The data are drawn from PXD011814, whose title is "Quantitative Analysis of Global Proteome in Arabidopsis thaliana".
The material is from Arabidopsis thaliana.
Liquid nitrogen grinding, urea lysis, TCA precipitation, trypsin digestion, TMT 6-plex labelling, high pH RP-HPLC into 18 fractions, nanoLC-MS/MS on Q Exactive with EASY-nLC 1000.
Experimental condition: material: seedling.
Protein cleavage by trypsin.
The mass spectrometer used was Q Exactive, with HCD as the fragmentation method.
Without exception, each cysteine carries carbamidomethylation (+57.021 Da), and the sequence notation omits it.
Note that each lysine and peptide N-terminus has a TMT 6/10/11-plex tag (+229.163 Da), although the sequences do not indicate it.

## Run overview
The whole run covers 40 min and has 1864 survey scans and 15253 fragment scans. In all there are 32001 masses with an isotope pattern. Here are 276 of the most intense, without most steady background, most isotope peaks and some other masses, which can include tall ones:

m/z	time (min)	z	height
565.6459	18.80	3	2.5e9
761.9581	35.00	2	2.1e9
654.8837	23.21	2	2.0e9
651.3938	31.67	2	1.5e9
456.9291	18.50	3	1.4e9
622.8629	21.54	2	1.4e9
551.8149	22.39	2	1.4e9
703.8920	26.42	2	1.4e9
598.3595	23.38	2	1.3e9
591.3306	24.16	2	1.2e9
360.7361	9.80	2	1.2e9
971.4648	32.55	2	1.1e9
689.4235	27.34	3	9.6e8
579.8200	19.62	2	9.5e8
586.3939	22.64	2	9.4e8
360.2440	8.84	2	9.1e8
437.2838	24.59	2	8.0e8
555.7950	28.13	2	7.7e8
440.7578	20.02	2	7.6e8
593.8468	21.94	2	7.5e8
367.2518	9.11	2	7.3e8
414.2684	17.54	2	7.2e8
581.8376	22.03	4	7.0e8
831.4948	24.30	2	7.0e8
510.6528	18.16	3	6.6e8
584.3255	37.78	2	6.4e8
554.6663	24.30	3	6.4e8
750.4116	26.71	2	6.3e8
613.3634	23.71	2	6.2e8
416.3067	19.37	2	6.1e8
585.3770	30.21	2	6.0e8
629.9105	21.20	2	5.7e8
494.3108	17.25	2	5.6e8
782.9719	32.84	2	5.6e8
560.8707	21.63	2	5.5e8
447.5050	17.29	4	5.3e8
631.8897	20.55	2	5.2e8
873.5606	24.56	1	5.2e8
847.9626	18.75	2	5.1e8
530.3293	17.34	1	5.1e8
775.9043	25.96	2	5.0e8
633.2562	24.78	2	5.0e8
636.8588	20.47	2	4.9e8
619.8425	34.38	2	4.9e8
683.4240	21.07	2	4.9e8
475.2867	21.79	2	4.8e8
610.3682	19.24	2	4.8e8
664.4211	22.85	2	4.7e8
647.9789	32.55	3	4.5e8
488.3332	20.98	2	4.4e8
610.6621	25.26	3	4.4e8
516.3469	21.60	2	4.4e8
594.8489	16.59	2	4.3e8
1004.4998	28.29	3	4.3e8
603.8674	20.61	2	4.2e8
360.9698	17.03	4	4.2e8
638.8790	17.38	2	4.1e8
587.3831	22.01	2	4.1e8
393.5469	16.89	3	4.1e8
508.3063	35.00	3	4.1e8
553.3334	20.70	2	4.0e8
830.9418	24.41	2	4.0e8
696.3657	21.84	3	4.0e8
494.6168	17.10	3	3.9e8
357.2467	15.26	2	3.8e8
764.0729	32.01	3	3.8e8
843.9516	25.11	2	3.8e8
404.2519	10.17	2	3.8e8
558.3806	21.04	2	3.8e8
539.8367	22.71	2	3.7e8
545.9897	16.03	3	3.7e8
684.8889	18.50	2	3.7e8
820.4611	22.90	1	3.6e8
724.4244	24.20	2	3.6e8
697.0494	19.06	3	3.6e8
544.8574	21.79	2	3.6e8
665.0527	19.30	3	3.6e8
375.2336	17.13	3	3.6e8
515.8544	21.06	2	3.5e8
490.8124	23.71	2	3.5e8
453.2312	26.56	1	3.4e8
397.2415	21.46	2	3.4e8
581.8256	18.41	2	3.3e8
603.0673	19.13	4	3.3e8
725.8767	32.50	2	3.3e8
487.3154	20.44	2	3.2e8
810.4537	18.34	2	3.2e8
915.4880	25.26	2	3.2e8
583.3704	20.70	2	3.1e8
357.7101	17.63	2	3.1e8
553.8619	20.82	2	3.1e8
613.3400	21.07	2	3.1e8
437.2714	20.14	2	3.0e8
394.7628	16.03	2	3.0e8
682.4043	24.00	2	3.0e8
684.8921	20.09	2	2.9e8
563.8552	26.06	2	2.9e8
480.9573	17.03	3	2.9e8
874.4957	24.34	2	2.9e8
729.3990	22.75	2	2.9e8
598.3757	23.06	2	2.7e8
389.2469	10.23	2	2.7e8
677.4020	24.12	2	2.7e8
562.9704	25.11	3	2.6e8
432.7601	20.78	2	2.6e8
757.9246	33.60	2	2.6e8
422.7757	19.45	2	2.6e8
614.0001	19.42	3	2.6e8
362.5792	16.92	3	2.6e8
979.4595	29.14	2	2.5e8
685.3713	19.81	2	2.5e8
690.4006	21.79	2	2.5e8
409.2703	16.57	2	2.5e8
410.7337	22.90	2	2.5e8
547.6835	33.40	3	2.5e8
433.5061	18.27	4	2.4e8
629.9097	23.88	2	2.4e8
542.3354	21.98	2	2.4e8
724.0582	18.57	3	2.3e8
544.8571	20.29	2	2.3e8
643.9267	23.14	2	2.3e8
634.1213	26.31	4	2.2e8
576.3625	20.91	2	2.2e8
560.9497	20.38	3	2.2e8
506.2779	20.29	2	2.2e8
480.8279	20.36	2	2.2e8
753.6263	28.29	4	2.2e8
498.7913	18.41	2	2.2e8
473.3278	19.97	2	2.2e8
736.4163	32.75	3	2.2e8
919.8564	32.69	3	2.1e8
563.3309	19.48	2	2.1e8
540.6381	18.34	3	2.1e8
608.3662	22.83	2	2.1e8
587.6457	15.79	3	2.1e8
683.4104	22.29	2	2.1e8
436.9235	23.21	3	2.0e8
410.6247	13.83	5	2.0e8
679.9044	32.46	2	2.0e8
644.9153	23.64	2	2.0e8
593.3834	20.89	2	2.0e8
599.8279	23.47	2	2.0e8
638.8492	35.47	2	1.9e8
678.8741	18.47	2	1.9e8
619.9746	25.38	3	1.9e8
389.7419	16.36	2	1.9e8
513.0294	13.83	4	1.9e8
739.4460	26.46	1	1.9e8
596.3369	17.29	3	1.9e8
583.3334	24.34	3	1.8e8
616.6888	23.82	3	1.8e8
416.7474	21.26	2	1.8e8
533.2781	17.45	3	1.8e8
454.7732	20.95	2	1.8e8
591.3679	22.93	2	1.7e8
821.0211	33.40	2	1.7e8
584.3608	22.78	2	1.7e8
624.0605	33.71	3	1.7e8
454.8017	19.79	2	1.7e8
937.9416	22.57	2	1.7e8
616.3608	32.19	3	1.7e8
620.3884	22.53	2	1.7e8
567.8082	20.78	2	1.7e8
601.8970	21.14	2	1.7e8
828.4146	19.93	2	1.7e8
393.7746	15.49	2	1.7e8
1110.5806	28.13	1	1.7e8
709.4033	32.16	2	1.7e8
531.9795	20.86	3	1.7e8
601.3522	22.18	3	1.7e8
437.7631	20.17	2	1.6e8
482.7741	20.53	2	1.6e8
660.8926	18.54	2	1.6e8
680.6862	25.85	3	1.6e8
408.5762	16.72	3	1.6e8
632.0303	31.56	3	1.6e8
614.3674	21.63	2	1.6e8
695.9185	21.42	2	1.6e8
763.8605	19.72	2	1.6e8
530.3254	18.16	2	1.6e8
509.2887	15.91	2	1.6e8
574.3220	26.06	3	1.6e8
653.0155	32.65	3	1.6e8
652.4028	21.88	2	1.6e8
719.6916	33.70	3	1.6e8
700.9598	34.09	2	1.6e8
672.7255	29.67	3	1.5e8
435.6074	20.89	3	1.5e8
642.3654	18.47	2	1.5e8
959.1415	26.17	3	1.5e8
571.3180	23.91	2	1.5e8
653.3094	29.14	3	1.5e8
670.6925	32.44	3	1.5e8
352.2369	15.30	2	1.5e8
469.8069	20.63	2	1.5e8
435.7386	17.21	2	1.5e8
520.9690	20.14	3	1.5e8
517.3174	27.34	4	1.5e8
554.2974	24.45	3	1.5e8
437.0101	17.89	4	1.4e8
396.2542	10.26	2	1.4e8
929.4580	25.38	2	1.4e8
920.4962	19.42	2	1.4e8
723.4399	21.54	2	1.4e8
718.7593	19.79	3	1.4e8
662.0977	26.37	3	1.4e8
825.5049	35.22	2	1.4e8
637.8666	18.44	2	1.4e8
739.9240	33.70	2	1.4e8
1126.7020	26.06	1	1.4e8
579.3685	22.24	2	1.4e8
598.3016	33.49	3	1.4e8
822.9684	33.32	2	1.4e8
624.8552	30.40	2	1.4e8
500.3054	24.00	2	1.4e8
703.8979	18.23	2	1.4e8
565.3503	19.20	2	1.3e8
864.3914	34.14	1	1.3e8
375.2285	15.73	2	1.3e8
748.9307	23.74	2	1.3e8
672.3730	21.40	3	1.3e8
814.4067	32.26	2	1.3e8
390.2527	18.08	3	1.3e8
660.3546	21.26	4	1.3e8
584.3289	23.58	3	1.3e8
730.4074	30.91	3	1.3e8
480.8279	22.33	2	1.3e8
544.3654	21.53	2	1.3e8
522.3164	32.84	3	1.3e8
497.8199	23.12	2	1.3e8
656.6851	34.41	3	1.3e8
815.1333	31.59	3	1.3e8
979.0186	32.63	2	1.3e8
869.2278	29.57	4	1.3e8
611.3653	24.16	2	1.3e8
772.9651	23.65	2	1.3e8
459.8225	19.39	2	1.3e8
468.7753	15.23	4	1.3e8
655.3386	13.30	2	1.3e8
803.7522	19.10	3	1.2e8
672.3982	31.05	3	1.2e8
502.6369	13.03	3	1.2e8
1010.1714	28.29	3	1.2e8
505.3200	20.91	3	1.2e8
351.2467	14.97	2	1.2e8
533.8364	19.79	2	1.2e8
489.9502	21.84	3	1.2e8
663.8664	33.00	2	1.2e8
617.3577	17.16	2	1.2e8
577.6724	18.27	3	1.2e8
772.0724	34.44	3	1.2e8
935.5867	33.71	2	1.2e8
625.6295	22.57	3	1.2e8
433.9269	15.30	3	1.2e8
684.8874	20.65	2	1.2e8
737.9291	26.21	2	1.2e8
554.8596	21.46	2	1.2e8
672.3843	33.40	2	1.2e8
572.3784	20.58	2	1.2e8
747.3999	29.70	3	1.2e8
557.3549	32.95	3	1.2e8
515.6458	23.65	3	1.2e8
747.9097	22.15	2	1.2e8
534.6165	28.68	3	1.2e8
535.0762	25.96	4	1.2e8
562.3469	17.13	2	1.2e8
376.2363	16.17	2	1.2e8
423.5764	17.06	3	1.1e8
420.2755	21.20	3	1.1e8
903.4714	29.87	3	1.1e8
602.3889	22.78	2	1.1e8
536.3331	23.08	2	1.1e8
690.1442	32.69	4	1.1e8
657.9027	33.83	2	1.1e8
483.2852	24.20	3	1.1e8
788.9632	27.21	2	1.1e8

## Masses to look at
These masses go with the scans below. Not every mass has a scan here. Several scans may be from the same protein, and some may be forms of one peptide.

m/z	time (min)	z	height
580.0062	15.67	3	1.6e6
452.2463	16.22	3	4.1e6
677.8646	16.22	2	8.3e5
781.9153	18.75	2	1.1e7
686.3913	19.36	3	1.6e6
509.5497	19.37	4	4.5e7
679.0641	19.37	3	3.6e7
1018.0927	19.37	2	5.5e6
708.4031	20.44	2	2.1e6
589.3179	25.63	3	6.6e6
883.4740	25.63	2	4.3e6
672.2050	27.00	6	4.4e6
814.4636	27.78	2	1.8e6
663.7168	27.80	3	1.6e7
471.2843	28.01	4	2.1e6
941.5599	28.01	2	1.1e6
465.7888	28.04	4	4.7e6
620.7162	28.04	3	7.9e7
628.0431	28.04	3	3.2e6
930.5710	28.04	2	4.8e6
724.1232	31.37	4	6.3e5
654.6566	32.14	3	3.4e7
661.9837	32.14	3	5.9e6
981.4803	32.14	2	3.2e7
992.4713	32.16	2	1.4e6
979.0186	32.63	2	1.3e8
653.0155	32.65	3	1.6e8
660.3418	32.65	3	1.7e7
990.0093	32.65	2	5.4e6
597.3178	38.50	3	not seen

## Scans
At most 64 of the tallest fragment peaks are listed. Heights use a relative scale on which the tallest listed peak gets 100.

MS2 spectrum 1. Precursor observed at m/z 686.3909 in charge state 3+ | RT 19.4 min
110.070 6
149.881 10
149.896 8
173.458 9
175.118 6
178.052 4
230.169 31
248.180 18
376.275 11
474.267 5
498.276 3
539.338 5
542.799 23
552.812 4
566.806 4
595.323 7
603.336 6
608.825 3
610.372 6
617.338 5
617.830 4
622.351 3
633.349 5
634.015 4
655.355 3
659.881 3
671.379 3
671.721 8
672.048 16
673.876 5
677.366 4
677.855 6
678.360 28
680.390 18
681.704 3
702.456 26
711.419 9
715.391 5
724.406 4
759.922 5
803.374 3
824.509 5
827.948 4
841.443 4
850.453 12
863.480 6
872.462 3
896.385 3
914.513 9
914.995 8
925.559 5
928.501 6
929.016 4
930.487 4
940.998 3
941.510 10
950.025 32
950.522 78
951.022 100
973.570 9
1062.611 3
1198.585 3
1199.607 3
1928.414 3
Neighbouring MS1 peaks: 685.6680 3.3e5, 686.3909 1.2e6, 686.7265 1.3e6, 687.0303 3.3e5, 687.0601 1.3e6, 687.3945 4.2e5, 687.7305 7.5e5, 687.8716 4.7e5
Match: KDAAEHTLTAYK, carrying a sodium ion in place of a proton (+21.982 Da) at an undetermined site (prob. 90%)
Peak identities: {"110.07": "immonium H", "230.17": "cleaved tag", "376.28": "y1+", "498.28": "b5++", "539.34": "y2+", "566.81": "b6++", "608.83": "b7-NH3++", "610.37": "y3+", "617.34": "b7++", "673.88": "b8++", "678.36": "y10++", "680.39": "parent-H2O+++", "702.46": "b2+", "711.42": "y4+", "715.39": "b9-H2O++", "724.41": "b9++", "759.92": "b10++", "824.51": "y5+", "841.44": "b11++", "925.56": "y6+", "1062.61": "y7+"}

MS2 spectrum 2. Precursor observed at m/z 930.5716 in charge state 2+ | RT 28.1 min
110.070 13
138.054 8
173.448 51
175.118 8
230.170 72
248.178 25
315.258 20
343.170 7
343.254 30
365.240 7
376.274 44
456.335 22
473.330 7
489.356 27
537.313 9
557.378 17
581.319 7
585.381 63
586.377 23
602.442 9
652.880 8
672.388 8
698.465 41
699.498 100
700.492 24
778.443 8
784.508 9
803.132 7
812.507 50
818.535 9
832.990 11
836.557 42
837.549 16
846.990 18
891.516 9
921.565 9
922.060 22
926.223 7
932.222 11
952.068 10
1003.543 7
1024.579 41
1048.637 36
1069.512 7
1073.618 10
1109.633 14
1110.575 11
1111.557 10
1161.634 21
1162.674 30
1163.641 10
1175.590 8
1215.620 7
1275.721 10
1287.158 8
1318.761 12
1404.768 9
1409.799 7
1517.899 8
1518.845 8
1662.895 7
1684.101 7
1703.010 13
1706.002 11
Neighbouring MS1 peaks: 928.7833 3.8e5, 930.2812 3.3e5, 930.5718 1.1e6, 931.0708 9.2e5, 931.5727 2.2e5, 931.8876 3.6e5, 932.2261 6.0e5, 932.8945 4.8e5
Match: ILEINPDHPIIK (prob. 99%)
Peak identities: {"110.07": "immonium H", "230.17": "cleaved tag", "315.26": "a1+", "343.25": "b1+", "376.27": "y1+", "456.34": "b2+", "489.36": "y2+", "557.38": "a3+", "581.32": "b8++", "585.38": "b3+", "602.44": "y3+", "698.47": "b4+", "699.50": "y4+", "784.51": "a5+", "812.51": "b5+", "836.56": "y5+", "921.57": "parent-H2O++", "922.06": "parent-NH3++", "1024.58": "b7+", "1048.64": "y7+", "1161.63": "b8+", "1162.67": "y8+", "1517.90": "y11+"}

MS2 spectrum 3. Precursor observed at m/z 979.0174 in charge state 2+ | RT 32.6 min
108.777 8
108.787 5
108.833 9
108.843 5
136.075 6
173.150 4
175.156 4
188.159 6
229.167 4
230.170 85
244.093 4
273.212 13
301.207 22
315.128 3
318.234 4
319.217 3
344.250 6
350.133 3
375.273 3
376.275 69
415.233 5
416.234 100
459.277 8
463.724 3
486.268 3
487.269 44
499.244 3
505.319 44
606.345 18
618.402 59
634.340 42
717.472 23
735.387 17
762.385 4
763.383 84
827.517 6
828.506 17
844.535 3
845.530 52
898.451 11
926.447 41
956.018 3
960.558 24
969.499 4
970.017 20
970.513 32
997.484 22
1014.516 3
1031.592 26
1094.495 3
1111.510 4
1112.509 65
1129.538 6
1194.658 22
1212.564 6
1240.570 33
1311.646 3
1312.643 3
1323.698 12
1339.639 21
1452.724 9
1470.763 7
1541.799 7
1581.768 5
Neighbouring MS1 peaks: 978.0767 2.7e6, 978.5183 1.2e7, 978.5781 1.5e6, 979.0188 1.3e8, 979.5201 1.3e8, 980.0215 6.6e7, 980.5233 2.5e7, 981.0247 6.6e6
Match: ADAFEYADQVLEK (prob. 99%)
Peak identities: {"136.08": "immonium Y", "230.17": "cleaved tag", "244.09": "int. DQ", "273.21": "a1+", "301.21": "b1+", "315.13": "int. ADQ", "350.13": "int. YAD", "376.28": "y1+", "416.23": "b2+", "459.28": "a3+", "487.27": "b3+", "505.32": "y2+", "606.35": "a4+", "618.40": "y3+", "634.34": "b4+", "717.47": "y4+", "735.39": "a5+", "763.38": "b5+", "827.52": "y5-H2O+", "828.51": "y5-NH3+", "845.53": "y5+", "898.45": "a6+", "926.45": "b6+", "960.56": "y6+", "970.02": "parent-H2O++", "970.51": "parent-NH3++", "997.48": "b7+", "1031.59": "y7+", "1094.50": "b8-H2O+", "1112.51": "b8+", "1194.66": "y8+", "1240.57": "b9+", "1311.65": "a10+", "1312.64": "a10+ isotope", "1323.70": "y9+", "1339.64": "b10+", "1452.72": "b11+", "1470.76": "y10+", "1541.80": "y11+", "1581.77": "b12+"}

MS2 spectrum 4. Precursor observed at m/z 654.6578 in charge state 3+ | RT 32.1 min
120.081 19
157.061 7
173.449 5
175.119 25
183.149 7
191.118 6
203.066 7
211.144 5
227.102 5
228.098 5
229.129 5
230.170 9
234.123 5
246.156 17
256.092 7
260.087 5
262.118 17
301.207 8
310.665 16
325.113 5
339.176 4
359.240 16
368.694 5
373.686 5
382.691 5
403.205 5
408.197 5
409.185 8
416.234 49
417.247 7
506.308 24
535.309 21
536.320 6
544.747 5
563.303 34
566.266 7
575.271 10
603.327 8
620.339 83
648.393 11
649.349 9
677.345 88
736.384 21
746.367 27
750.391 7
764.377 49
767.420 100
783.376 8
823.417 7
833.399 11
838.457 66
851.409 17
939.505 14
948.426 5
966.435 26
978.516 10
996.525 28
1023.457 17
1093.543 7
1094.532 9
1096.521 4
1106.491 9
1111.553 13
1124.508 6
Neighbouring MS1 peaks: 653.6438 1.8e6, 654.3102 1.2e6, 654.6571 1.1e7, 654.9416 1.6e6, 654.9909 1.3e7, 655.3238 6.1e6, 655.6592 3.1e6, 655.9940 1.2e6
Match: ADFGGSSDGTAFNFLAR (prob. 99%)
Peak identities: {"120.08": "immonium F", "175.12": "y1+", "203.07": "int. SD", "229.13": "y2-NH3+", "230.17": "cleaved tag", "234.12": "int. FN-CO", "246.16": "y2+", "260.09": "int. SDG", "262.12": "int. FN", "301.21": "b1+", "359.24": "y3+", "409.19": "int. FNF", "416.23": "b2+", "506.31": "y4+", "535.31": "a3+", "563.30": "b3+", "603.33": "y5-NH3+", "649.35": "a5+", "677.35": "b5+", "736.38": "a6+", "746.37": "b6-H2O+", "750.39": "y6-NH3+", "764.38": "b6+", "767.42": "y6+", "823.42": "a7+", "833.40": "b7-H2O+", "838.46": "y7+", "851.41": "b7+", "939.51": "y8+", "948.43": "b8-H2O+", "966.44": "b8+", "978.52": "y9-H2O+", "996.53": "y9+", "1023.46": "b9+", "1093.54": "y10-H2O+", "1094.53": "y10-NH3+", "1106.49": "b10-H2O+", "1111.55": "y10+", "1124.51": "b10+"}

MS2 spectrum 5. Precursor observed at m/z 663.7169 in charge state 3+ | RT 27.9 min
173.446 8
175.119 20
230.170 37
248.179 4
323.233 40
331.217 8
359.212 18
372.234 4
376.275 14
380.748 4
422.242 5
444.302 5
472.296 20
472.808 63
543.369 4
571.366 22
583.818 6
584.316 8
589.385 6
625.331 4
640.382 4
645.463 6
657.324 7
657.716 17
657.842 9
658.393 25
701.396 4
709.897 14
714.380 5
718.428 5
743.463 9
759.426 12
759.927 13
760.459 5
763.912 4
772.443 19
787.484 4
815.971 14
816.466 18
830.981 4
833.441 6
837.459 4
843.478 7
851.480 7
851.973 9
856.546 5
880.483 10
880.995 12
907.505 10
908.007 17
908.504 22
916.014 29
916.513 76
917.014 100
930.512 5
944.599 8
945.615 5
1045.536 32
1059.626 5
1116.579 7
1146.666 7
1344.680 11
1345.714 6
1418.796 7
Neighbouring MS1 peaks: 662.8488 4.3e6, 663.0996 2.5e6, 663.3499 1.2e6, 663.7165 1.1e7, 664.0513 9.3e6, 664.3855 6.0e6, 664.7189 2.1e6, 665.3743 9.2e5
Match: ELVSNASDALDKLR (prob. 99%)
Peak identities: {"175.12": "y1+", "230.17": "cleaved tag", "323.23": "y3++", "331.22": "a1+", "359.21": "b1+", "372.23": "y4-NH3++", "380.75": "y4++", "444.30": "a2+", "472.30": "b2+", "472.81": "y6++", "543.37": "a3+", "571.37": "b3+", "640.38": "b4-H2O+", "645.46": "y3+", "657.72": "parent-H2O+++", "658.39": "b4+", "709.90": "y11++", "743.46": "y4-NH3+", "759.43": "y12++", "759.93": "y12++ isotope", "772.44": "b5+", "815.97": "y13++", "816.47": "y13++ isotope", "843.48": "b6+", "851.48": "b12++", "856.55": "y5-NH3+", "908.01": "b13++", "908.50": "b13++ isotope", "930.51": "b7+", "944.60": "y6+", "1045.54": "b8+", "1059.63": "y7+", "1116.58": "b9+", "1146.67": "y8+", "1344.68": "b11+", "1418.80": "y11+"}

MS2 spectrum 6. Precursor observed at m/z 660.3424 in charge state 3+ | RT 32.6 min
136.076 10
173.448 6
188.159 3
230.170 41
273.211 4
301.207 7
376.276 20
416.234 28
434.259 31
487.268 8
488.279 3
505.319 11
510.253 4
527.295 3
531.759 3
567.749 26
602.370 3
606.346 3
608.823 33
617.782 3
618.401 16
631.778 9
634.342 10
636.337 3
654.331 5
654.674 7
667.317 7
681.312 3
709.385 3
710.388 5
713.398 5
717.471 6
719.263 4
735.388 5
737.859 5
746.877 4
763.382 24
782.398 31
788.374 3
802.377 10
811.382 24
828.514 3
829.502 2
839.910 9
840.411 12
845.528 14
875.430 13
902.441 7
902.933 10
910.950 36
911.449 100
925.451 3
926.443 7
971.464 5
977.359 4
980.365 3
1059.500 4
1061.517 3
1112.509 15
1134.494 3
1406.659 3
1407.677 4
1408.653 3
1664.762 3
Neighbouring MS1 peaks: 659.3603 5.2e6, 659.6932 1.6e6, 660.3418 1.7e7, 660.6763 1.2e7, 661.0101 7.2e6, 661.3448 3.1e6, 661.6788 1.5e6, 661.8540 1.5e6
Compared with scan 3, the neutral mass is about 21.99 Da heavier. The peaks in common include scan 3's b4+, b5+, b6+, y1+, y2+, y3+, y4+ and y5+. Shifted by that mass: scan 3's b8+ to 1134.49.
Match: ADAFEYADQVLEK and a sodium ion in place of a proton (+21.982 Da), position not fixed by the fragments (prob. 90%)
Peak identities: {"136.08": "immonium Y", "230.17": "cleaved tag", "273.21": "a1+", "301.21": "b1+", "376.28": "y1+", "416.23": "b2+", "487.27": "b3+", "505.32": "y2+", "527.30": "y7++", "606.35": "a4+", "608.82": "y8++", "618.40": "y3+", "634.34": "b4+", "654.67": "parent-NH3+++", "717.47": "y4+", "735.39": "a5+", "746.88": "y10++", "763.38": "b5+", "782.40": "y11++", "839.91": "y12++", "840.41": "y12++ isotope", "845.53": "y5+", "926.44": "b6+", "1134.49": "b8+"}

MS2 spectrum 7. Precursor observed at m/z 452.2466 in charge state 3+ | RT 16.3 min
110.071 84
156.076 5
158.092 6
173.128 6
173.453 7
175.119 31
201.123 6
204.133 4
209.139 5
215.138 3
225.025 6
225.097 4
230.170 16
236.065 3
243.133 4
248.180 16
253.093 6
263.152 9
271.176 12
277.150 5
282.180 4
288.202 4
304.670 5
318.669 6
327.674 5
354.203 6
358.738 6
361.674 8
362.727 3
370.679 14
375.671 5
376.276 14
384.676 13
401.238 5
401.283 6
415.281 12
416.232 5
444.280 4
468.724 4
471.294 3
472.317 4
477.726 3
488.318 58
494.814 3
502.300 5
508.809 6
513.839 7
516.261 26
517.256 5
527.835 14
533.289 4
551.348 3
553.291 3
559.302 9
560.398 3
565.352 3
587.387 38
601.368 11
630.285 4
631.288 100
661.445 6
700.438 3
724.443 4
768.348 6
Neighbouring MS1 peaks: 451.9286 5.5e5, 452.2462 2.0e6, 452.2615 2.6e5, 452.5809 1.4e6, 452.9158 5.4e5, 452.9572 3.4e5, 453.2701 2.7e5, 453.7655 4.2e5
Match: GNDDHVSLIR (prob. 99%)
Peak identities: {"110.07": "immonium H", "158.09": "y1-NH3+", "173.13": "int. SL-CO", "175.12": "y1+", "201.12": "int. SL", "225.10": "int. DH-CO", "230.17": "cleaved tag", "253.09": "int. DH", "271.18": "y2-NH3+", "288.20": "y2+", "362.73": "y6++", "375.67": "b5-H2O++", "384.68": "b5++", "401.24": "b2+", "401.28": "y3+", "468.72": "b7-H2O++", "471.29": "y4-NH3+", "477.73": "b7++", "488.32": "y4+", "516.26": "b3+", "587.39": "y5+", "631.29": "b4+", "724.44": "y6+", "768.35": "b5+"}

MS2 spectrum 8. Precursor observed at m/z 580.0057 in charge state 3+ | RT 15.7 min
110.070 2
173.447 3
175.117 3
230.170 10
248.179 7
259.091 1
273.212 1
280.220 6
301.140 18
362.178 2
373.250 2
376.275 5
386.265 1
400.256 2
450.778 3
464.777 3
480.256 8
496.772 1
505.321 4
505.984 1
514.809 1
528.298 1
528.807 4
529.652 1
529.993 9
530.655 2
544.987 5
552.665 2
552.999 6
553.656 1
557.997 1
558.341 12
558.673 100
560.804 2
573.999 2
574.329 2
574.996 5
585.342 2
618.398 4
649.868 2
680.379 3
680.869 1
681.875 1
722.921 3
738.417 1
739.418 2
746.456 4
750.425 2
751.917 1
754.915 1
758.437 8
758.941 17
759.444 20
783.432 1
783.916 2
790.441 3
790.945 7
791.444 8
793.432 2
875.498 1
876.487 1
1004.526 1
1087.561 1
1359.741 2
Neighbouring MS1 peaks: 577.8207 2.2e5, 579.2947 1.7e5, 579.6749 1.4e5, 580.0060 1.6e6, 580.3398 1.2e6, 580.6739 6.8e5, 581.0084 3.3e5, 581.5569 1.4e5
Match: KM[Oxidation]EEQLEK (prob. 90%)
Peak identities: {"230.17": "cleaved tag", "376.28": "y1+", "496.77": "b4++", "505.32": "y2+", "558.67": "parent-CH4SO+++", "560.80": "b5++", "574.00": "parent-H2O+++", "574.33": "parent-NH3+++", "618.40": "y3+", "681.88": "b7++", "746.46": "y4+", "875.50": "y5+", "1004.53": "y6+"}

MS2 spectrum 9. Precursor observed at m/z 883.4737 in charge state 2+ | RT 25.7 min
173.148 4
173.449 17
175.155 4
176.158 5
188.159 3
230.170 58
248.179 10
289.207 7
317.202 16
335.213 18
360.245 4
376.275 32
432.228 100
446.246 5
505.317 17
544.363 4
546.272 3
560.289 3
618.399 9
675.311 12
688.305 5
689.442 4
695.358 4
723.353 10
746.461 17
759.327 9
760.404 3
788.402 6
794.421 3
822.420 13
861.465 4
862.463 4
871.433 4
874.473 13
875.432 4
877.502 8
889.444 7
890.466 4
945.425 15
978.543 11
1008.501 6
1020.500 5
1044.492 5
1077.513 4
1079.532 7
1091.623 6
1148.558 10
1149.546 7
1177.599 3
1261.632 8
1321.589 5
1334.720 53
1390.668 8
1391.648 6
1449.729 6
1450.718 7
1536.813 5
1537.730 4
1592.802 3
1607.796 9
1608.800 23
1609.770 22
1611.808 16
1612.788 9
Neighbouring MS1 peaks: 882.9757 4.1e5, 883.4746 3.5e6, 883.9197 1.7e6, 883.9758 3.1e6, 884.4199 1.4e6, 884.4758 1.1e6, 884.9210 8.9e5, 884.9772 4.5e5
Match: SN[Deamidated]GGELTMGAIEK (prob. 99%)
Peak identities: {"230.17": "cleaved tag", "289.21": "a1+", "317.20": "b1+", "376.28": "y1+", "432.23": "b2+", "505.32": "y2+", "546.27": "b4+", "618.40": "y3+", "675.31": "b5+", "689.44": "y4+", "746.46": "y5+", "760.40": "a6+", "788.40": "b6+", "871.43": "b7-H2O+", "874.47": "parent-H2O++", "877.50": "y6+", "889.44": "b7+", "978.54": "y7+", "1020.50": "b8+", "1077.51": "b9+", "1091.62": "y8+", "1148.56": "b10+", "1261.63": "b11+", "1334.72": "y11+", "1390.67": "b12+", "1449.73": "y12+"}

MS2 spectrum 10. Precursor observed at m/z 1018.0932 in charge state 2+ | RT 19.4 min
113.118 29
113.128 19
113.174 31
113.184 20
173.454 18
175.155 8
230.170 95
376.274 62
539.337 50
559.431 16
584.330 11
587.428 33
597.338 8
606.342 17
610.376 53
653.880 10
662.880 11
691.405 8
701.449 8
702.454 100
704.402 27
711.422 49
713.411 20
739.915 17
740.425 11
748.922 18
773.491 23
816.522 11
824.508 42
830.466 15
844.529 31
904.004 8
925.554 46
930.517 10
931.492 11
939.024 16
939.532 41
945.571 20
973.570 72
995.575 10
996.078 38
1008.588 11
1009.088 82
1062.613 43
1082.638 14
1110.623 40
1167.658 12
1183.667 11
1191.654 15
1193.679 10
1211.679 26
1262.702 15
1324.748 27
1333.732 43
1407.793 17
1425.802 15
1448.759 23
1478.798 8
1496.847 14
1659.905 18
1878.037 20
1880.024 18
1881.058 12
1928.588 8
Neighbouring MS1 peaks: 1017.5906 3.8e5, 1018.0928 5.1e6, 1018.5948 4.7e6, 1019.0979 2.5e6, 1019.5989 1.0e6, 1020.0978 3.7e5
Relative to scan 1, this peptide measures about 21.98 Da lighter. The peaks in common include that scan's b2+, y1+, y2+, y3+, y4+, y5+, y6+ and y7+. Moved by the same mass, divided by the ion's charge: scan 1's b7++ to 606.34, b8++ to 662.88, b9++ to 713.41, b10++ to 748.92, b11++ to 830.47.
Match: KDAAEHTLTAYK (prob. 99%)
Peak identities: {"230.17": "cleaved tag", "376.27": "y1+", "539.34": "y2+", "559.43": "a1+", "587.43": "b1+", "597.34": "b7-H2O++", "606.34": "b7++", "610.38": "y3+", "653.88": "b8-H2O++", "662.88": "b8++", "702.45": "b2+", "704.40": "b9-H2O++", "711.42": "y4+", "713.41": "b9++", "739.92": "b10-H2O++", "748.92": "b10++", "773.49": "b3+", "824.51": "y5+", "830.47": "b11++", "844.53": "b4+", "925.55": "y6+", "945.57": "a5+", "973.57": "b5+", "1009.09": "parent-H2O++", "1062.61": "y7+", "1082.64": "a6+", "1110.62": "b6+", "1191.65": "y8+", "1193.68": "b7-H2O+", "1211.68": "b7+", "1262.70": "y9+", "1324.75": "b8+", "1333.73": "y10+", "1407.79": "b9-H2O+", "1425.80": "b9+", "1448.76": "y11+", "1496.85": "b10+", "1659.91": "b11+"}

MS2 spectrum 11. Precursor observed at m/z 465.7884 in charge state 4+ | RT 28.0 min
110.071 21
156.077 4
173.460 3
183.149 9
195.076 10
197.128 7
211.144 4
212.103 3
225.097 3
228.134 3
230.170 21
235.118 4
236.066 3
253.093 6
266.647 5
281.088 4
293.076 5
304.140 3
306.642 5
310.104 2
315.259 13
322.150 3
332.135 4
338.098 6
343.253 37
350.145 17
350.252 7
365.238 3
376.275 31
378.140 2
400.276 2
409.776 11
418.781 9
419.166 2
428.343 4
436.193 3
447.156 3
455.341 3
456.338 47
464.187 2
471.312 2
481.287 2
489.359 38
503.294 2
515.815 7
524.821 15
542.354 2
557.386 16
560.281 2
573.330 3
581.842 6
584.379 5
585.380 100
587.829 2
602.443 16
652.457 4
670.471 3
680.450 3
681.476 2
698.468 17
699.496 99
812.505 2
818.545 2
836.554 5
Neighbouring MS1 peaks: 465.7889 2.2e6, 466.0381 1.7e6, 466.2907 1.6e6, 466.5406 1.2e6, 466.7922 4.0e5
The same neutral mass as scan 2, in a different charge state and at about the same time. Recurring here: scan 2's b3+, b4+, b5+, y1+, y2+, y3+, y4+ and y5+.
Match: ILEINPDHPIIK (prob. 99%)
Peak identities: {"110.07": "immonium H", "183.15": "int. PI-CO", "211.14": "int. PI", "212.10": "int. NP", "225.10": "int. DH-CO", "228.13": "int. IN", "230.17": "cleaved tag", "235.12": "int. HP", "253.09": "int. DH", "315.26": "a1+", "343.25": "b1+", "350.15": "int. PDH", "350.25": "y4++", "376.28": "y1+", "418.78": "y5++", "428.34": "a2+", "456.34": "b2+", "464.19": "int. NPDH", "489.36": "y2+", "515.82": "y7-H2O++", "524.82": "y7++", "557.39": "a3+", "560.28": "int. PDHPI", "573.33": "y8-NH3++", "581.84": "y8++", "585.38": "b3+", "602.44": "y3+", "670.47": "a4+", "680.45": "b4-H2O+", "698.47": "b4+", "699.50": "y4+", "812.51": "b5+", "836.55": "y5+"}

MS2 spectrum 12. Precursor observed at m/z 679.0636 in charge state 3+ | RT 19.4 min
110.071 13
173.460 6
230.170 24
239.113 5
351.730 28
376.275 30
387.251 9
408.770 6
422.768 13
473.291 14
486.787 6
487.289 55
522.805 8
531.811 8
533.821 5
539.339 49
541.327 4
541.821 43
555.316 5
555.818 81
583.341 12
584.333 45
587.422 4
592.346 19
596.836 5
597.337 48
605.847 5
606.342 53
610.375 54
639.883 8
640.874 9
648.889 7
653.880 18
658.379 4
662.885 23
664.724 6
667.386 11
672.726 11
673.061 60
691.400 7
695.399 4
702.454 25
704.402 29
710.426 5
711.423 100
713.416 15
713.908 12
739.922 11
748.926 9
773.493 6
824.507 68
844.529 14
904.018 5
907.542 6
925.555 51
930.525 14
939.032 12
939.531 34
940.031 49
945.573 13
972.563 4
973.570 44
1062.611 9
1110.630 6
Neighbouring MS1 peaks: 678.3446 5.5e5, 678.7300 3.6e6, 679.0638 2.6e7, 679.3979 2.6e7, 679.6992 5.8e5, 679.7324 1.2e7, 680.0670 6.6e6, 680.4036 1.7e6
The same neutral mass as scan 10, at another charge and at about the same time. Recurring here: scan 10's b10++, y1+, y2+, y3+, y4+, y5+, y6+ and y7+.
Match: KDAAEHTLTAYK (prob. 99%)
Peak identities: {"110.07": "immonium H", "230.17": "cleaved tag", "239.11": "int. HT", "351.73": "b2++", "376.28": "y1+", "387.25": "b3++", "422.77": "b4++", "487.29": "b5++", "522.81": "y7-H2O++", "531.81": "y7++", "539.34": "y2+", "555.82": "b6++", "587.42": "b1+", "597.34": "b7-H2O++", "606.34": "b7++", "610.38": "y3+", "653.88": "b8-H2O++", "662.89": "b8++", "673.06": "parent-H2O+++", "702.45": "b2+", "704.40": "b9-H2O++", "711.42": "y4+", "739.92": "b10-H2O++", "748.93": "b10++", "773.49": "b3+", "824.51": "y5+", "844.53": "b4+", "907.54": "y6-H2O+", "925.56": "y6+", "945.57": "a5+", "973.57": "b5+", "1062.61": "y7+", "1110.63": "b6+"}

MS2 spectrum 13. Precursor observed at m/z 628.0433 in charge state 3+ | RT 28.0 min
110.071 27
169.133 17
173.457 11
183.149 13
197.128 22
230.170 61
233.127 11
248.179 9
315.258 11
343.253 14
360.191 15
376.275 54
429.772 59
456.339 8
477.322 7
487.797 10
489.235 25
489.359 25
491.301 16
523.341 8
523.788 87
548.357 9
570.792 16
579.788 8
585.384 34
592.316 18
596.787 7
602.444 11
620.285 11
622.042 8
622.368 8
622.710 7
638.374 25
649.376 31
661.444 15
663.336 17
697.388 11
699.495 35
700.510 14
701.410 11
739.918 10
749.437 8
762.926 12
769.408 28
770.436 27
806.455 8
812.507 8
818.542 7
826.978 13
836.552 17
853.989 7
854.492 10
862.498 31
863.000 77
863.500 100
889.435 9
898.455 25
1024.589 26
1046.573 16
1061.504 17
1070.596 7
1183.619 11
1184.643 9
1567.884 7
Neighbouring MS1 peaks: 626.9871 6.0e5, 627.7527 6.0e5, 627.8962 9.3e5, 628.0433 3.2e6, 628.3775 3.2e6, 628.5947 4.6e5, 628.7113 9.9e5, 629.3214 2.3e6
Compared with scan 2, this peptide measures about 21.98 Da heavier. Recurring here: that scan's b2+, b3+, b5+, y1+, y2+, y3+, y4+ and y5+. Shifted by that mass, divided by the ion's charge: scan 2's b7+ to 1046.57, b8+ to 1183.62, b8++ to 592.32, y7+ to 1070.60, y8+ to 1184.64.
Match: ILEINPDHPIIK and a sodium ion in place of a proton (+21.982 Da), position not fixed by the fragments (prob. 90%)
Peak identities: {"110.07": "immonium H", "230.17": "cleaved tag", "315.26": "a1+", "343.25": "b1+", "376.28": "y1+", "456.34": "b2+", "489.36": "y2+", "585.38": "b3+", "592.32": "b8++", "602.44": "y3+", "622.04": "parent-H2O+++", "622.37": "parent-NH3+++", "649.38": "y9++", "697.39": "b10++", "699.50": "y4+", "770.44": "y11++", "812.51": "b5+", "836.55": "y5+", "1046.57": "b7+", "1070.60": "y7+", "1183.62": "b8+", "1184.64": "y8+"}

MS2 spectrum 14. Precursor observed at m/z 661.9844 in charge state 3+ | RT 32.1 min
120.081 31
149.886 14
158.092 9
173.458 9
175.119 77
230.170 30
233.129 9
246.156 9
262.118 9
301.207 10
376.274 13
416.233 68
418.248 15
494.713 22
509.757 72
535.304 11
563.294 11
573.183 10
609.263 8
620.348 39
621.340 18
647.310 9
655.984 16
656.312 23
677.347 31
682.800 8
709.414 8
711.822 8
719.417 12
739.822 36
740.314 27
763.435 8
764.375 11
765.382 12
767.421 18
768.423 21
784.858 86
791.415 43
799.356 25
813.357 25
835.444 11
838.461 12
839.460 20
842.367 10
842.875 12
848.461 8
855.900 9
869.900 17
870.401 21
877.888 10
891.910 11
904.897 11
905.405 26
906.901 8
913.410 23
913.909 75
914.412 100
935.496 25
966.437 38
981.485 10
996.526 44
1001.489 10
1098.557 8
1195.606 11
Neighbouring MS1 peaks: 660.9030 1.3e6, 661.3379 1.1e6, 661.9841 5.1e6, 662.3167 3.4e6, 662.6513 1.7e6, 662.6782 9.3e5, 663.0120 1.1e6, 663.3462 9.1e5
Relative to scan 4, the neutral mass is about 21.98 Da heavier. The peaks in common include scan 4's b3+, b5+, b6+, y1+, y2+, y6+, y7+ and y9+.
Match: ADFGGSSDGTAFNFLAR with a sodium ion in place of a proton (+21.982 Da); the site is not settled (prob. 90%)
Peak identities: {"120.08": "immonium F", "158.09": "y1-NH3+", "175.12": "y1+", "230.17": "cleaved tag", "246.16": "y2+", "262.12": "int. FGG", "301.21": "b1+", "416.23": "b2+", "535.30": "a3+", "563.29": "b3+", "620.35": "y5+", "655.98": "parent-H2O+++", "656.31": "parent-NH3+++", "677.35": "b5+", "764.38": "b6+", "767.42": "y6+", "784.86": "y15++", "838.46": "y7+", "842.37": "y16++", "842.88": "y16++ isotope", "996.53": "y9+"}

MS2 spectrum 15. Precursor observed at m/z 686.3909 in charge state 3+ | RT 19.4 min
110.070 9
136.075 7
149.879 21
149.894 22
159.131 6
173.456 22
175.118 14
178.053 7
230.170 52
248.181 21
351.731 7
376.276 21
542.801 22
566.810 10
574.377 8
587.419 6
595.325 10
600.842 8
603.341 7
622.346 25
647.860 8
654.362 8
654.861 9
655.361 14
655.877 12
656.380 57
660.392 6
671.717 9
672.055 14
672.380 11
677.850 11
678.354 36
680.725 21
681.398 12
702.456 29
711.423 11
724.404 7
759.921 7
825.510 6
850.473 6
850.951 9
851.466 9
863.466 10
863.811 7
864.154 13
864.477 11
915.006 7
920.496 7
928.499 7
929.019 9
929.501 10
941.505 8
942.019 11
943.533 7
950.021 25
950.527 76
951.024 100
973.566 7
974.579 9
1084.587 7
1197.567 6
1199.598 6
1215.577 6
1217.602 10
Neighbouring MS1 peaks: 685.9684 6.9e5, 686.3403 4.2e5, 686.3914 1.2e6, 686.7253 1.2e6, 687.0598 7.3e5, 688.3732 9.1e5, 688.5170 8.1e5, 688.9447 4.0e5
The same neutral mass and time as scan 1, whose b2+, b6++, b9++, b10++, y4+ and y10++ recur. So it is probably the same peptide, though this scan can't settle it alone.
Match: none found

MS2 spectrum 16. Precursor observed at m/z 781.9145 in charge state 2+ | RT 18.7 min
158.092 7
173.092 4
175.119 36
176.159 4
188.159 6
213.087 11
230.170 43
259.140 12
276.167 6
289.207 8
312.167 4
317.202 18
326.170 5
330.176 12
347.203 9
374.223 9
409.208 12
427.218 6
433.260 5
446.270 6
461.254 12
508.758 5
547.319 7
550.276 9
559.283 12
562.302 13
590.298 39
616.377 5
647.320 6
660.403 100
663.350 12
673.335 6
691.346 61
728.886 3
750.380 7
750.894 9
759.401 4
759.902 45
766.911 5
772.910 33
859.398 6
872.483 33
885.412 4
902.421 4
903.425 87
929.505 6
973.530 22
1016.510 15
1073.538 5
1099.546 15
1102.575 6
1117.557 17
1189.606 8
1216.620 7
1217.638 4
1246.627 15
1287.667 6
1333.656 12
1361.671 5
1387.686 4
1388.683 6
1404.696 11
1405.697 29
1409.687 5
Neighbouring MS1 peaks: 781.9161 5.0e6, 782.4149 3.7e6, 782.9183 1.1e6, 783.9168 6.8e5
Match: SGSETPDLTVATR (prob. 99%)
Peak identities: {"158.09": "y1-NH3+", "173.09": "int. AT", "175.12": "y1+", "213.09": "int. PD", "230.17": "cleaved tag", "259.14": "y2-NH3+", "276.17": "y2+", "289.21": "a1+", "317.20": "b1+", "326.17": "int. PDL", "330.18": "y3-NH3+", "347.20": "y3+", "374.22": "b2+", "427.22": "int. TPDL", "433.26": "a3+", "446.27": "y4+", "461.25": "b3+", "547.32": "y5+", "562.30": "a4+", "590.30": "b4+", "660.40": "y6+", "663.35": "a5+", "673.34": "b5-H2O+", "691.35": "b5+", "772.91": "parent-H2O++", "872.48": "y8+", "885.41": "b7-H2O+", "903.43": "b7+", "973.53": "y9+", "1016.51": "b8+", "1099.55": "b9-H2O+", "1102.58": "y10+", "1117.56": "b9+", "1189.61": "y11+", "1216.62": "b10+", "1246.63": "y12+", "1287.67": "b11+"}

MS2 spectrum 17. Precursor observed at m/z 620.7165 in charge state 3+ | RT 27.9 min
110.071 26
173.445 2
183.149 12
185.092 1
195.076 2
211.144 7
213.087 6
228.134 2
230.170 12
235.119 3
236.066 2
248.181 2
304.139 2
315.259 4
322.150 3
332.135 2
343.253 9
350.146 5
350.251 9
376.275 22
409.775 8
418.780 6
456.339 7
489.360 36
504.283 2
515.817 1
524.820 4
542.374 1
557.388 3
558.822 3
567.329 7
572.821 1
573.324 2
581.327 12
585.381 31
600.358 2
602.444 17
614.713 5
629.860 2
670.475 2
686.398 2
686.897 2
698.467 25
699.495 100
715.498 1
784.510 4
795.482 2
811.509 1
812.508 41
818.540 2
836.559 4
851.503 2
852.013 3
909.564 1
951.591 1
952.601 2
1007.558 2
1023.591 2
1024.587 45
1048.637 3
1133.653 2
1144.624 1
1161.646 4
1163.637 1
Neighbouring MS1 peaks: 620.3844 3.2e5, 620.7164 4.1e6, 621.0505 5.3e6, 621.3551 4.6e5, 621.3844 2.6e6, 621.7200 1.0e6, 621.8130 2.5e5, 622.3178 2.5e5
The same neutral mass as scan 2, in a different charge state and at about the same time. Shared peaks include that scan's b8+, b8++, y1+, y2+, y3+, y4+, y5+ and y7+.
Match: ILEINPDHPIIK (prob. 99%)
Peak identities: {"110.07": "immonium H", "183.15": "int. PI-CO", "185.09": "int. PD-CO", "211.14": "int. PI", "213.09": "int. PD", "228.13": "int. IN", "230.17": "cleaved tag", "235.12": "int. HP", "315.26": "a1+", "343.25": "b1+", "350.15": "int. PDH", "350.25": "y4++", "376.28": "y1+", "418.78": "y5++", "456.34": "b2+", "489.36": "y2+", "515.82": "y7-H2O++", "524.82": "y7++", "557.39": "a3+", "572.82": "b8-NH3++", "573.32": "y8-NH3++", "581.33": "b8++", "585.38": "b3+", "602.44": "y3+", "614.71": "parent-H2O+++", "629.86": "b9++", "670.48": "a4+", "686.40": "b10++", "686.90": "b10++ isotope", "698.47": "b4+", "699.50": "y4+", "784.51": "a5+", "795.48": "b5-NH3+", "812.51": "b5+", "836.56": "y5+", "909.56": "b6+", "951.59": "y6+", "1007.56": "b7-NH3+", "1024.59": "b7+", "1048.64": "y7+", "1133.65": "a8+", "1144.62": "b8-NH3+", "1161.65": "b8+"}

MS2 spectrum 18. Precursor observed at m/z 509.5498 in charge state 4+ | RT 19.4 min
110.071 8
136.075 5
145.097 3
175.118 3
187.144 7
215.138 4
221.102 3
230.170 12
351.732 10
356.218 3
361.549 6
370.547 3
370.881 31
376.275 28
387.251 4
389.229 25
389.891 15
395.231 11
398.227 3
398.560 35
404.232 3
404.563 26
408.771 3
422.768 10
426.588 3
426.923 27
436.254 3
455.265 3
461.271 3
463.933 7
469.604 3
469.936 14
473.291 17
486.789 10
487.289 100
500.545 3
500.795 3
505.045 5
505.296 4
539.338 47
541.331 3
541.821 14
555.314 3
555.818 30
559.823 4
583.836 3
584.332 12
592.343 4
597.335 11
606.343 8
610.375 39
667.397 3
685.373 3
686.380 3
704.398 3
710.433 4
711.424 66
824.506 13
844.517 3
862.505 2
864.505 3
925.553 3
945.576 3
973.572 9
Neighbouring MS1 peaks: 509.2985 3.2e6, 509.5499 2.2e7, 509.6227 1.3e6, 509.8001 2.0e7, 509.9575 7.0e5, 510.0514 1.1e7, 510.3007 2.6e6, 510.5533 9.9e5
The same neutral mass as scan 12, in a different charge state and at about the same time. Recurring here: scan 12's b6++, b7++, y1+, y2+, y3+, y4+, y5+ and y6+.
Match: KDAAEHTLTAYK (prob. 99%)
Peak identities: {"110.07": "immonium H", "136.08": "immonium Y", "187.14": "int. TL-CO", "215.14": "int. TL", "230.17": "cleaved tag", "351.73": "b2++", "356.22": "y4++", "370.88": "b6+++", "376.28": "y1+", "387.25": "b3++", "404.56": "b7+++", "422.77": "b4++", "487.29": "b5++", "505.05": "parent-H2O++++", "505.30": "parent-NH3++++", "539.34": "y2+", "555.82": "b6++", "597.34": "b7-H2O++", "606.34": "b7++", "610.38": "y3+", "704.40": "b9-H2O++", "711.42": "y4+", "824.51": "y5+", "925.55": "y6+", "945.58": "a5+", "973.57": "b5+"}

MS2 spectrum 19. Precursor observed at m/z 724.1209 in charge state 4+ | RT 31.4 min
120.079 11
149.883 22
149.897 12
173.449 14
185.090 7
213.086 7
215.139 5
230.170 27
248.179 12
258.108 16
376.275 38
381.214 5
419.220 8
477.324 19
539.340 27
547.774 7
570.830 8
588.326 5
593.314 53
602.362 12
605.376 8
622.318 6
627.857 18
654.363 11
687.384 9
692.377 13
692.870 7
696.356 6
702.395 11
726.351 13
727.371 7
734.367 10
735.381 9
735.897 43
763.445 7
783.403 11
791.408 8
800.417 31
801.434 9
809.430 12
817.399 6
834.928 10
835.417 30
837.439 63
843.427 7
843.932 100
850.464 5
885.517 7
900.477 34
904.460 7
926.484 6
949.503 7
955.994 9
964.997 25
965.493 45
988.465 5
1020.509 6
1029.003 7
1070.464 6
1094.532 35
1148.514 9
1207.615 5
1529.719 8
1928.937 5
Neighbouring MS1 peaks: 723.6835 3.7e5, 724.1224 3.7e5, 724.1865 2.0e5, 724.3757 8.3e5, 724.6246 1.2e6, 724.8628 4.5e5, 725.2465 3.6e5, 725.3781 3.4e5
Match: TFDMIQEISESENKEDYK (prob. 99%)
Peak identities: {"120.08": "immonium F", "230.17": "cleaved tag", "258.11": "int. QE", "376.28": "y1+", "539.34": "y2+", "570.83": "y5++", "593.31": "b3+", "627.86": "y6++", "654.36": "y3+", "692.38": "y7++", "727.37": "y8-NH3++", "735.90": "y8++", "783.40": "y4+", "791.41": "y9-H2O++", "800.42": "y9++", "834.93": "y10-H2O++", "835.42": "y10-NH3++", "837.44": "b5+", "843.93": "y10++", "900.48": "y11++", "955.99": "y12-H2O++", "965.00": "y12++", "965.49": "b6+", "1020.51": "y13-NH3++", "1094.53": "b7+", "1207.62": "b8+"}

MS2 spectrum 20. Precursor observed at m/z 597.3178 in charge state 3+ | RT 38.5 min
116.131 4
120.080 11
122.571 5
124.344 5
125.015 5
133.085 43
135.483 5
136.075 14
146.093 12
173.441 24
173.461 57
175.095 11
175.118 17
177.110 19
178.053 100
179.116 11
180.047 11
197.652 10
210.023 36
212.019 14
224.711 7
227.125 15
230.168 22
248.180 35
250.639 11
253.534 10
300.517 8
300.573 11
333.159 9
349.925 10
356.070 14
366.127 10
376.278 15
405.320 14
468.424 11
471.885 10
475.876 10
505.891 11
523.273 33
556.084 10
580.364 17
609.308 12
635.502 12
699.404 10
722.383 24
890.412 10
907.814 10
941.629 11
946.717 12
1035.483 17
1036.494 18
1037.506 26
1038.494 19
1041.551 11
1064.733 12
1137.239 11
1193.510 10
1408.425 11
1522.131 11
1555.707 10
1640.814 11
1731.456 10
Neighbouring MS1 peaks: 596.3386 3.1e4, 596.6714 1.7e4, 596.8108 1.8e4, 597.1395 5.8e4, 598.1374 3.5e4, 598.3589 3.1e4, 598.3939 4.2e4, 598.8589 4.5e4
Match: unidentified

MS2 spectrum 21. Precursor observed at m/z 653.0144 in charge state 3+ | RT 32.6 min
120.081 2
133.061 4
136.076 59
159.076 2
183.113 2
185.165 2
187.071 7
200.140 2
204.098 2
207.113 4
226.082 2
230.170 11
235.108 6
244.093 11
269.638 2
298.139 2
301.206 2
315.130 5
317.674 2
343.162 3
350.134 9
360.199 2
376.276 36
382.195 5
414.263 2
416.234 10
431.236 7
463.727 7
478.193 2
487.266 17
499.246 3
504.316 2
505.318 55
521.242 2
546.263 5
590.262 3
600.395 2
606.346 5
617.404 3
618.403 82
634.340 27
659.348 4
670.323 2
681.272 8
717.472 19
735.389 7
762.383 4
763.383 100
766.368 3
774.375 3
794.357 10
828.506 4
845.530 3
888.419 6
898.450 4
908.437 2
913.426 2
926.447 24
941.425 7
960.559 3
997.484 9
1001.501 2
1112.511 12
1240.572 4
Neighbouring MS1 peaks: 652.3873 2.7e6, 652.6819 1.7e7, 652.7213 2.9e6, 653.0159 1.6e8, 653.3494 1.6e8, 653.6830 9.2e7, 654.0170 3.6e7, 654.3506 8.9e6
The same neutral mass as scan 3, at another charge and at about the same time. Recurring here: that scan's b8+, b9+, y1+, y2+, y3+, y4+, y5+ and y6+.
Match: ADAFEYADQVLEK (prob. 99%)
Peak identities: {"120.08": "immonium F", "136.08": "immonium Y", "159.08": "int. DA-CO", "187.07": "int. DA", "207.11": "int. YA-CO", "230.17": "cleaved tag", "235.11": "int. YA", "244.09": "int. DQ", "301.21": "b1+", "315.13": "int. ADQ", "343.16": "int. DQV", "350.13": "int. YAD", "376.28": "y1+", "414.26": "y5-H2O++", "416.23": "b2+", "478.19": "int. YADQ", "505.32": "y2+", "600.40": "y3-H2O+", "606.35": "a4+", "618.40": "y3+", "634.34": "b4+", "717.47": "y4+", "735.39": "a5+", "763.38": "b5+", "828.51": "y5-NH3+", "845.53": "y5+", "898.45": "a6+", "908.44": "b6-H2O+", "926.45": "b6+", "960.56": "y6+", "997.48": "b7+", "1112.51": "b8+", "1240.57": "b9+"}

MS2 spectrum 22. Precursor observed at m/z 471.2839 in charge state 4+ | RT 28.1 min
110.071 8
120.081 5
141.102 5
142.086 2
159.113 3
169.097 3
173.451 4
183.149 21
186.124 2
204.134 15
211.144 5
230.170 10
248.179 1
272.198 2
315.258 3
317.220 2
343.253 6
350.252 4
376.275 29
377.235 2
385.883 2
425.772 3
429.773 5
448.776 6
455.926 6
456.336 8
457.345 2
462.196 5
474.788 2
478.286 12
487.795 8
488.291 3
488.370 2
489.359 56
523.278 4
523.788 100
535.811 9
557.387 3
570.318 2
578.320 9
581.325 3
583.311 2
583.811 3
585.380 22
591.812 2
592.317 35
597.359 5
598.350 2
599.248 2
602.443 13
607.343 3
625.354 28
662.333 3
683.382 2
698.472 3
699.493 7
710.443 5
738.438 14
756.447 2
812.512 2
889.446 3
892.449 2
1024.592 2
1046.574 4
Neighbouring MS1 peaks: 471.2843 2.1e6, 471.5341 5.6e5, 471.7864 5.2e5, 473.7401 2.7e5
Same neutral mass as scan 13, at another charge and at about the same time. Shared peaks include that scan's b3+, b5+, b7+, b8++, y1+, y2+, y3+ and y4+.
Match: ILEINPDHPIIK and a sodium ion in place of a proton (+21.982 Da), position not fixed by the fragments (prob. 90%)
Peak identities: {"110.07": "immonium H", "183.15": "int. PI-CO", "211.14": "int. PI", "230.17": "cleaved tag", "315.26": "a1+", "343.25": "b1+", "350.25": "y4++", "376.28": "y1+", "456.34": "b2+", "462.20": "int. INPD[Cation:Na]", "489.36": "y2+", "535.81": "y7++", "557.39": "a3+", "583.31": "b8-H2O++", "583.81": "b8-H2O++ isotope", "585.38": "b3+", "592.32": "b8++", "602.44": "y3+", "699.49": "y4+", "812.51": "b5+", "1046.57": "b7+"}

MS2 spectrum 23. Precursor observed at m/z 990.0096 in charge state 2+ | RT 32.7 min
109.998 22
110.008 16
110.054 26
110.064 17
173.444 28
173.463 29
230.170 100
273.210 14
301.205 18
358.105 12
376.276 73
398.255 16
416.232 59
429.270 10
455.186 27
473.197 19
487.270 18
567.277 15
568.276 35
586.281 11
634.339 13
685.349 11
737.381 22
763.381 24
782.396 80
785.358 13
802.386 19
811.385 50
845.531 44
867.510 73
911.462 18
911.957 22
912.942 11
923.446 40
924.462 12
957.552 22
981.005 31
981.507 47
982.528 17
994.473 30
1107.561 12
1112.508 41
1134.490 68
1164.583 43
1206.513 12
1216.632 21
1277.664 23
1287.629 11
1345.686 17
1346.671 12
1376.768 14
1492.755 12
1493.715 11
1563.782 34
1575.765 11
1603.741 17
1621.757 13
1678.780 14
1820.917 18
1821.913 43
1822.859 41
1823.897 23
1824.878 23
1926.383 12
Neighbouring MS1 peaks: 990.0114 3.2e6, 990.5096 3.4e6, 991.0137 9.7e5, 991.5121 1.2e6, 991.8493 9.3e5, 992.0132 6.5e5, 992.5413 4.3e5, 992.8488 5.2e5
The same neutral mass as scan 6, at another charge and at about the same time. The peaks in common include that scan's b2+, b3+, b4+, b5+, b8+, y1+, y5+ and y11++.
Match: ADAFEYADQVLEK plus a sodium ion in place of a proton (+21.982 Da), site not determined (prob. 90%)
Peak identities: {"230.17": "cleaved tag", "273.21": "a1+", "301.21": "b1+", "376.28": "y1+", "416.23": "b2+", "487.27": "b3+", "634.34": "b4+", "763.38": "b5+", "782.40": "y11++", "845.53": "y5+", "981.01": "parent-H2O++", "981.51": "parent-NH3++", "982.53": "y6+", "1134.49": "b8+", "1216.63": "y8+", "1345.69": "y9+", "1492.76": "y10+", "1563.78": "y11+", "1603.74": "b12+"}

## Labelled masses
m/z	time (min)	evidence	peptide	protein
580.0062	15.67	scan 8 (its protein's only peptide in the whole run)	KM[Oxidation]EEQLEK	REM1.4 (rests on one peptide)
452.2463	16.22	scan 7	GNDDHVSLIR	GRF1
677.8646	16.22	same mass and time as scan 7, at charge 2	GNDDHVSLIR	GRF1
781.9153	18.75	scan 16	SGSETPDLTVATR	CYP74A
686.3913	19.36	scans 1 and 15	KDAAEHTLTAYK + a sodium ion in place of a proton (+21.982 Da) (site open)	GRF1 (or a close relative)
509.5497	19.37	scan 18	KDAAEHTLTAYK	GRF1 (or a close relative)
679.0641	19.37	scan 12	KDAAEHTLTAYK	GRF1 (or a close relative)
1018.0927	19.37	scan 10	KDAAEHTLTAYK	GRF1 (or a close relative)
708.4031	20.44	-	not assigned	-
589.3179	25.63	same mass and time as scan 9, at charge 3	SN[Deamidated]GGELTMGAIEK	CYP74A
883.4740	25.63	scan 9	SN[Deamidated]GGELTMGAIEK	CYP74A
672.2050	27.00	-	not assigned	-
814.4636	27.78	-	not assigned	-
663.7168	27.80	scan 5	ELVSNASDALDKLR	HSP90-5
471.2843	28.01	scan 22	ILEINPDHPIIK with a sodium ion in place of a proton (+21.982 Da); the site is not settled	HSP90-5
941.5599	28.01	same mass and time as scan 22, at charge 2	ILEINPDHPIIK plus a sodium ion in place of a proton (+21.982 Da), site not determined	HSP90-5
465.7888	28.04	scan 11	ILEINPDHPIIK	HSP90-5
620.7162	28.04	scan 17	ILEINPDHPIIK	HSP90-5
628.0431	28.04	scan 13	ILEINPDHPIIK plus a sodium ion in place of a proton (+21.982 Da), site not determined	HSP90-5
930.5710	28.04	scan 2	ILEINPDHPIIK	HSP90-5
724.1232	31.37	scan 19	TFDMIQEISESENKEDYK	HSP90-5
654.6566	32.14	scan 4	ADFGGSSDGTAFNFLAR	CYP74A
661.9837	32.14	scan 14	ADFGGSSDGTAFNFLAR, carrying a sodium ion in place of a proton (+21.982 Da) at an undetermined site	CYP74A
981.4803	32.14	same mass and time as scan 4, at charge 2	ADFGGSSDGTAFNFLAR	CYP74A
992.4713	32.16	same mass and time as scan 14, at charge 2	ADFGGSSDGTAFNFLAR with a sodium ion in place of a proton (+21.982 Da); the site is not settled	CYP74A
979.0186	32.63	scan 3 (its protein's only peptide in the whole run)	ADAFEYADQVLEK	At1g54780 (rests on one peptide)
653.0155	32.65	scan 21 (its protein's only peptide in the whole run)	ADAFEYADQVLEK	At1g54780 (rests on one peptide)
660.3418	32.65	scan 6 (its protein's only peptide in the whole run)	ADAFEYADQVLEK with a sodium ion in place of a proton (+21.982 Da) (unlocalised)	At1g54780 (rests on one peptide)
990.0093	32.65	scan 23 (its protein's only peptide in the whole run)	ADAFEYADQVLEK + a sodium ion in place of a proton (+21.982 Da) (site open)	At1g54780 (rests on one peptide)
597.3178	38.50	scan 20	not assigned	-

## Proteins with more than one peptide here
- Scans 1, 7, 10, 12 and 18: 2 peptides of 14-3-3-like protein GF14 chi (GRF1, P42643). These scans cover residues 82-91 and 150-161 of its 267 residues. 1 of the peptides could also come from a close relative.
- Scans 2, 5, 11, 13, 17, 19 and 22: 3 peptides of Heat shock protein 90-5, chloroplastic (HSP90-5, Q9SIF2). These scans cover residues 106-119, 461-478 and 674-685 of its 780 residues.
- Scans 4, 9, 14 and 16: 3 peptides of Allene oxide synthase, chloroplastic (CYP74A, Q96242). These scans cover residues 34-46, 207-223 and 358-370 of its 518 residues.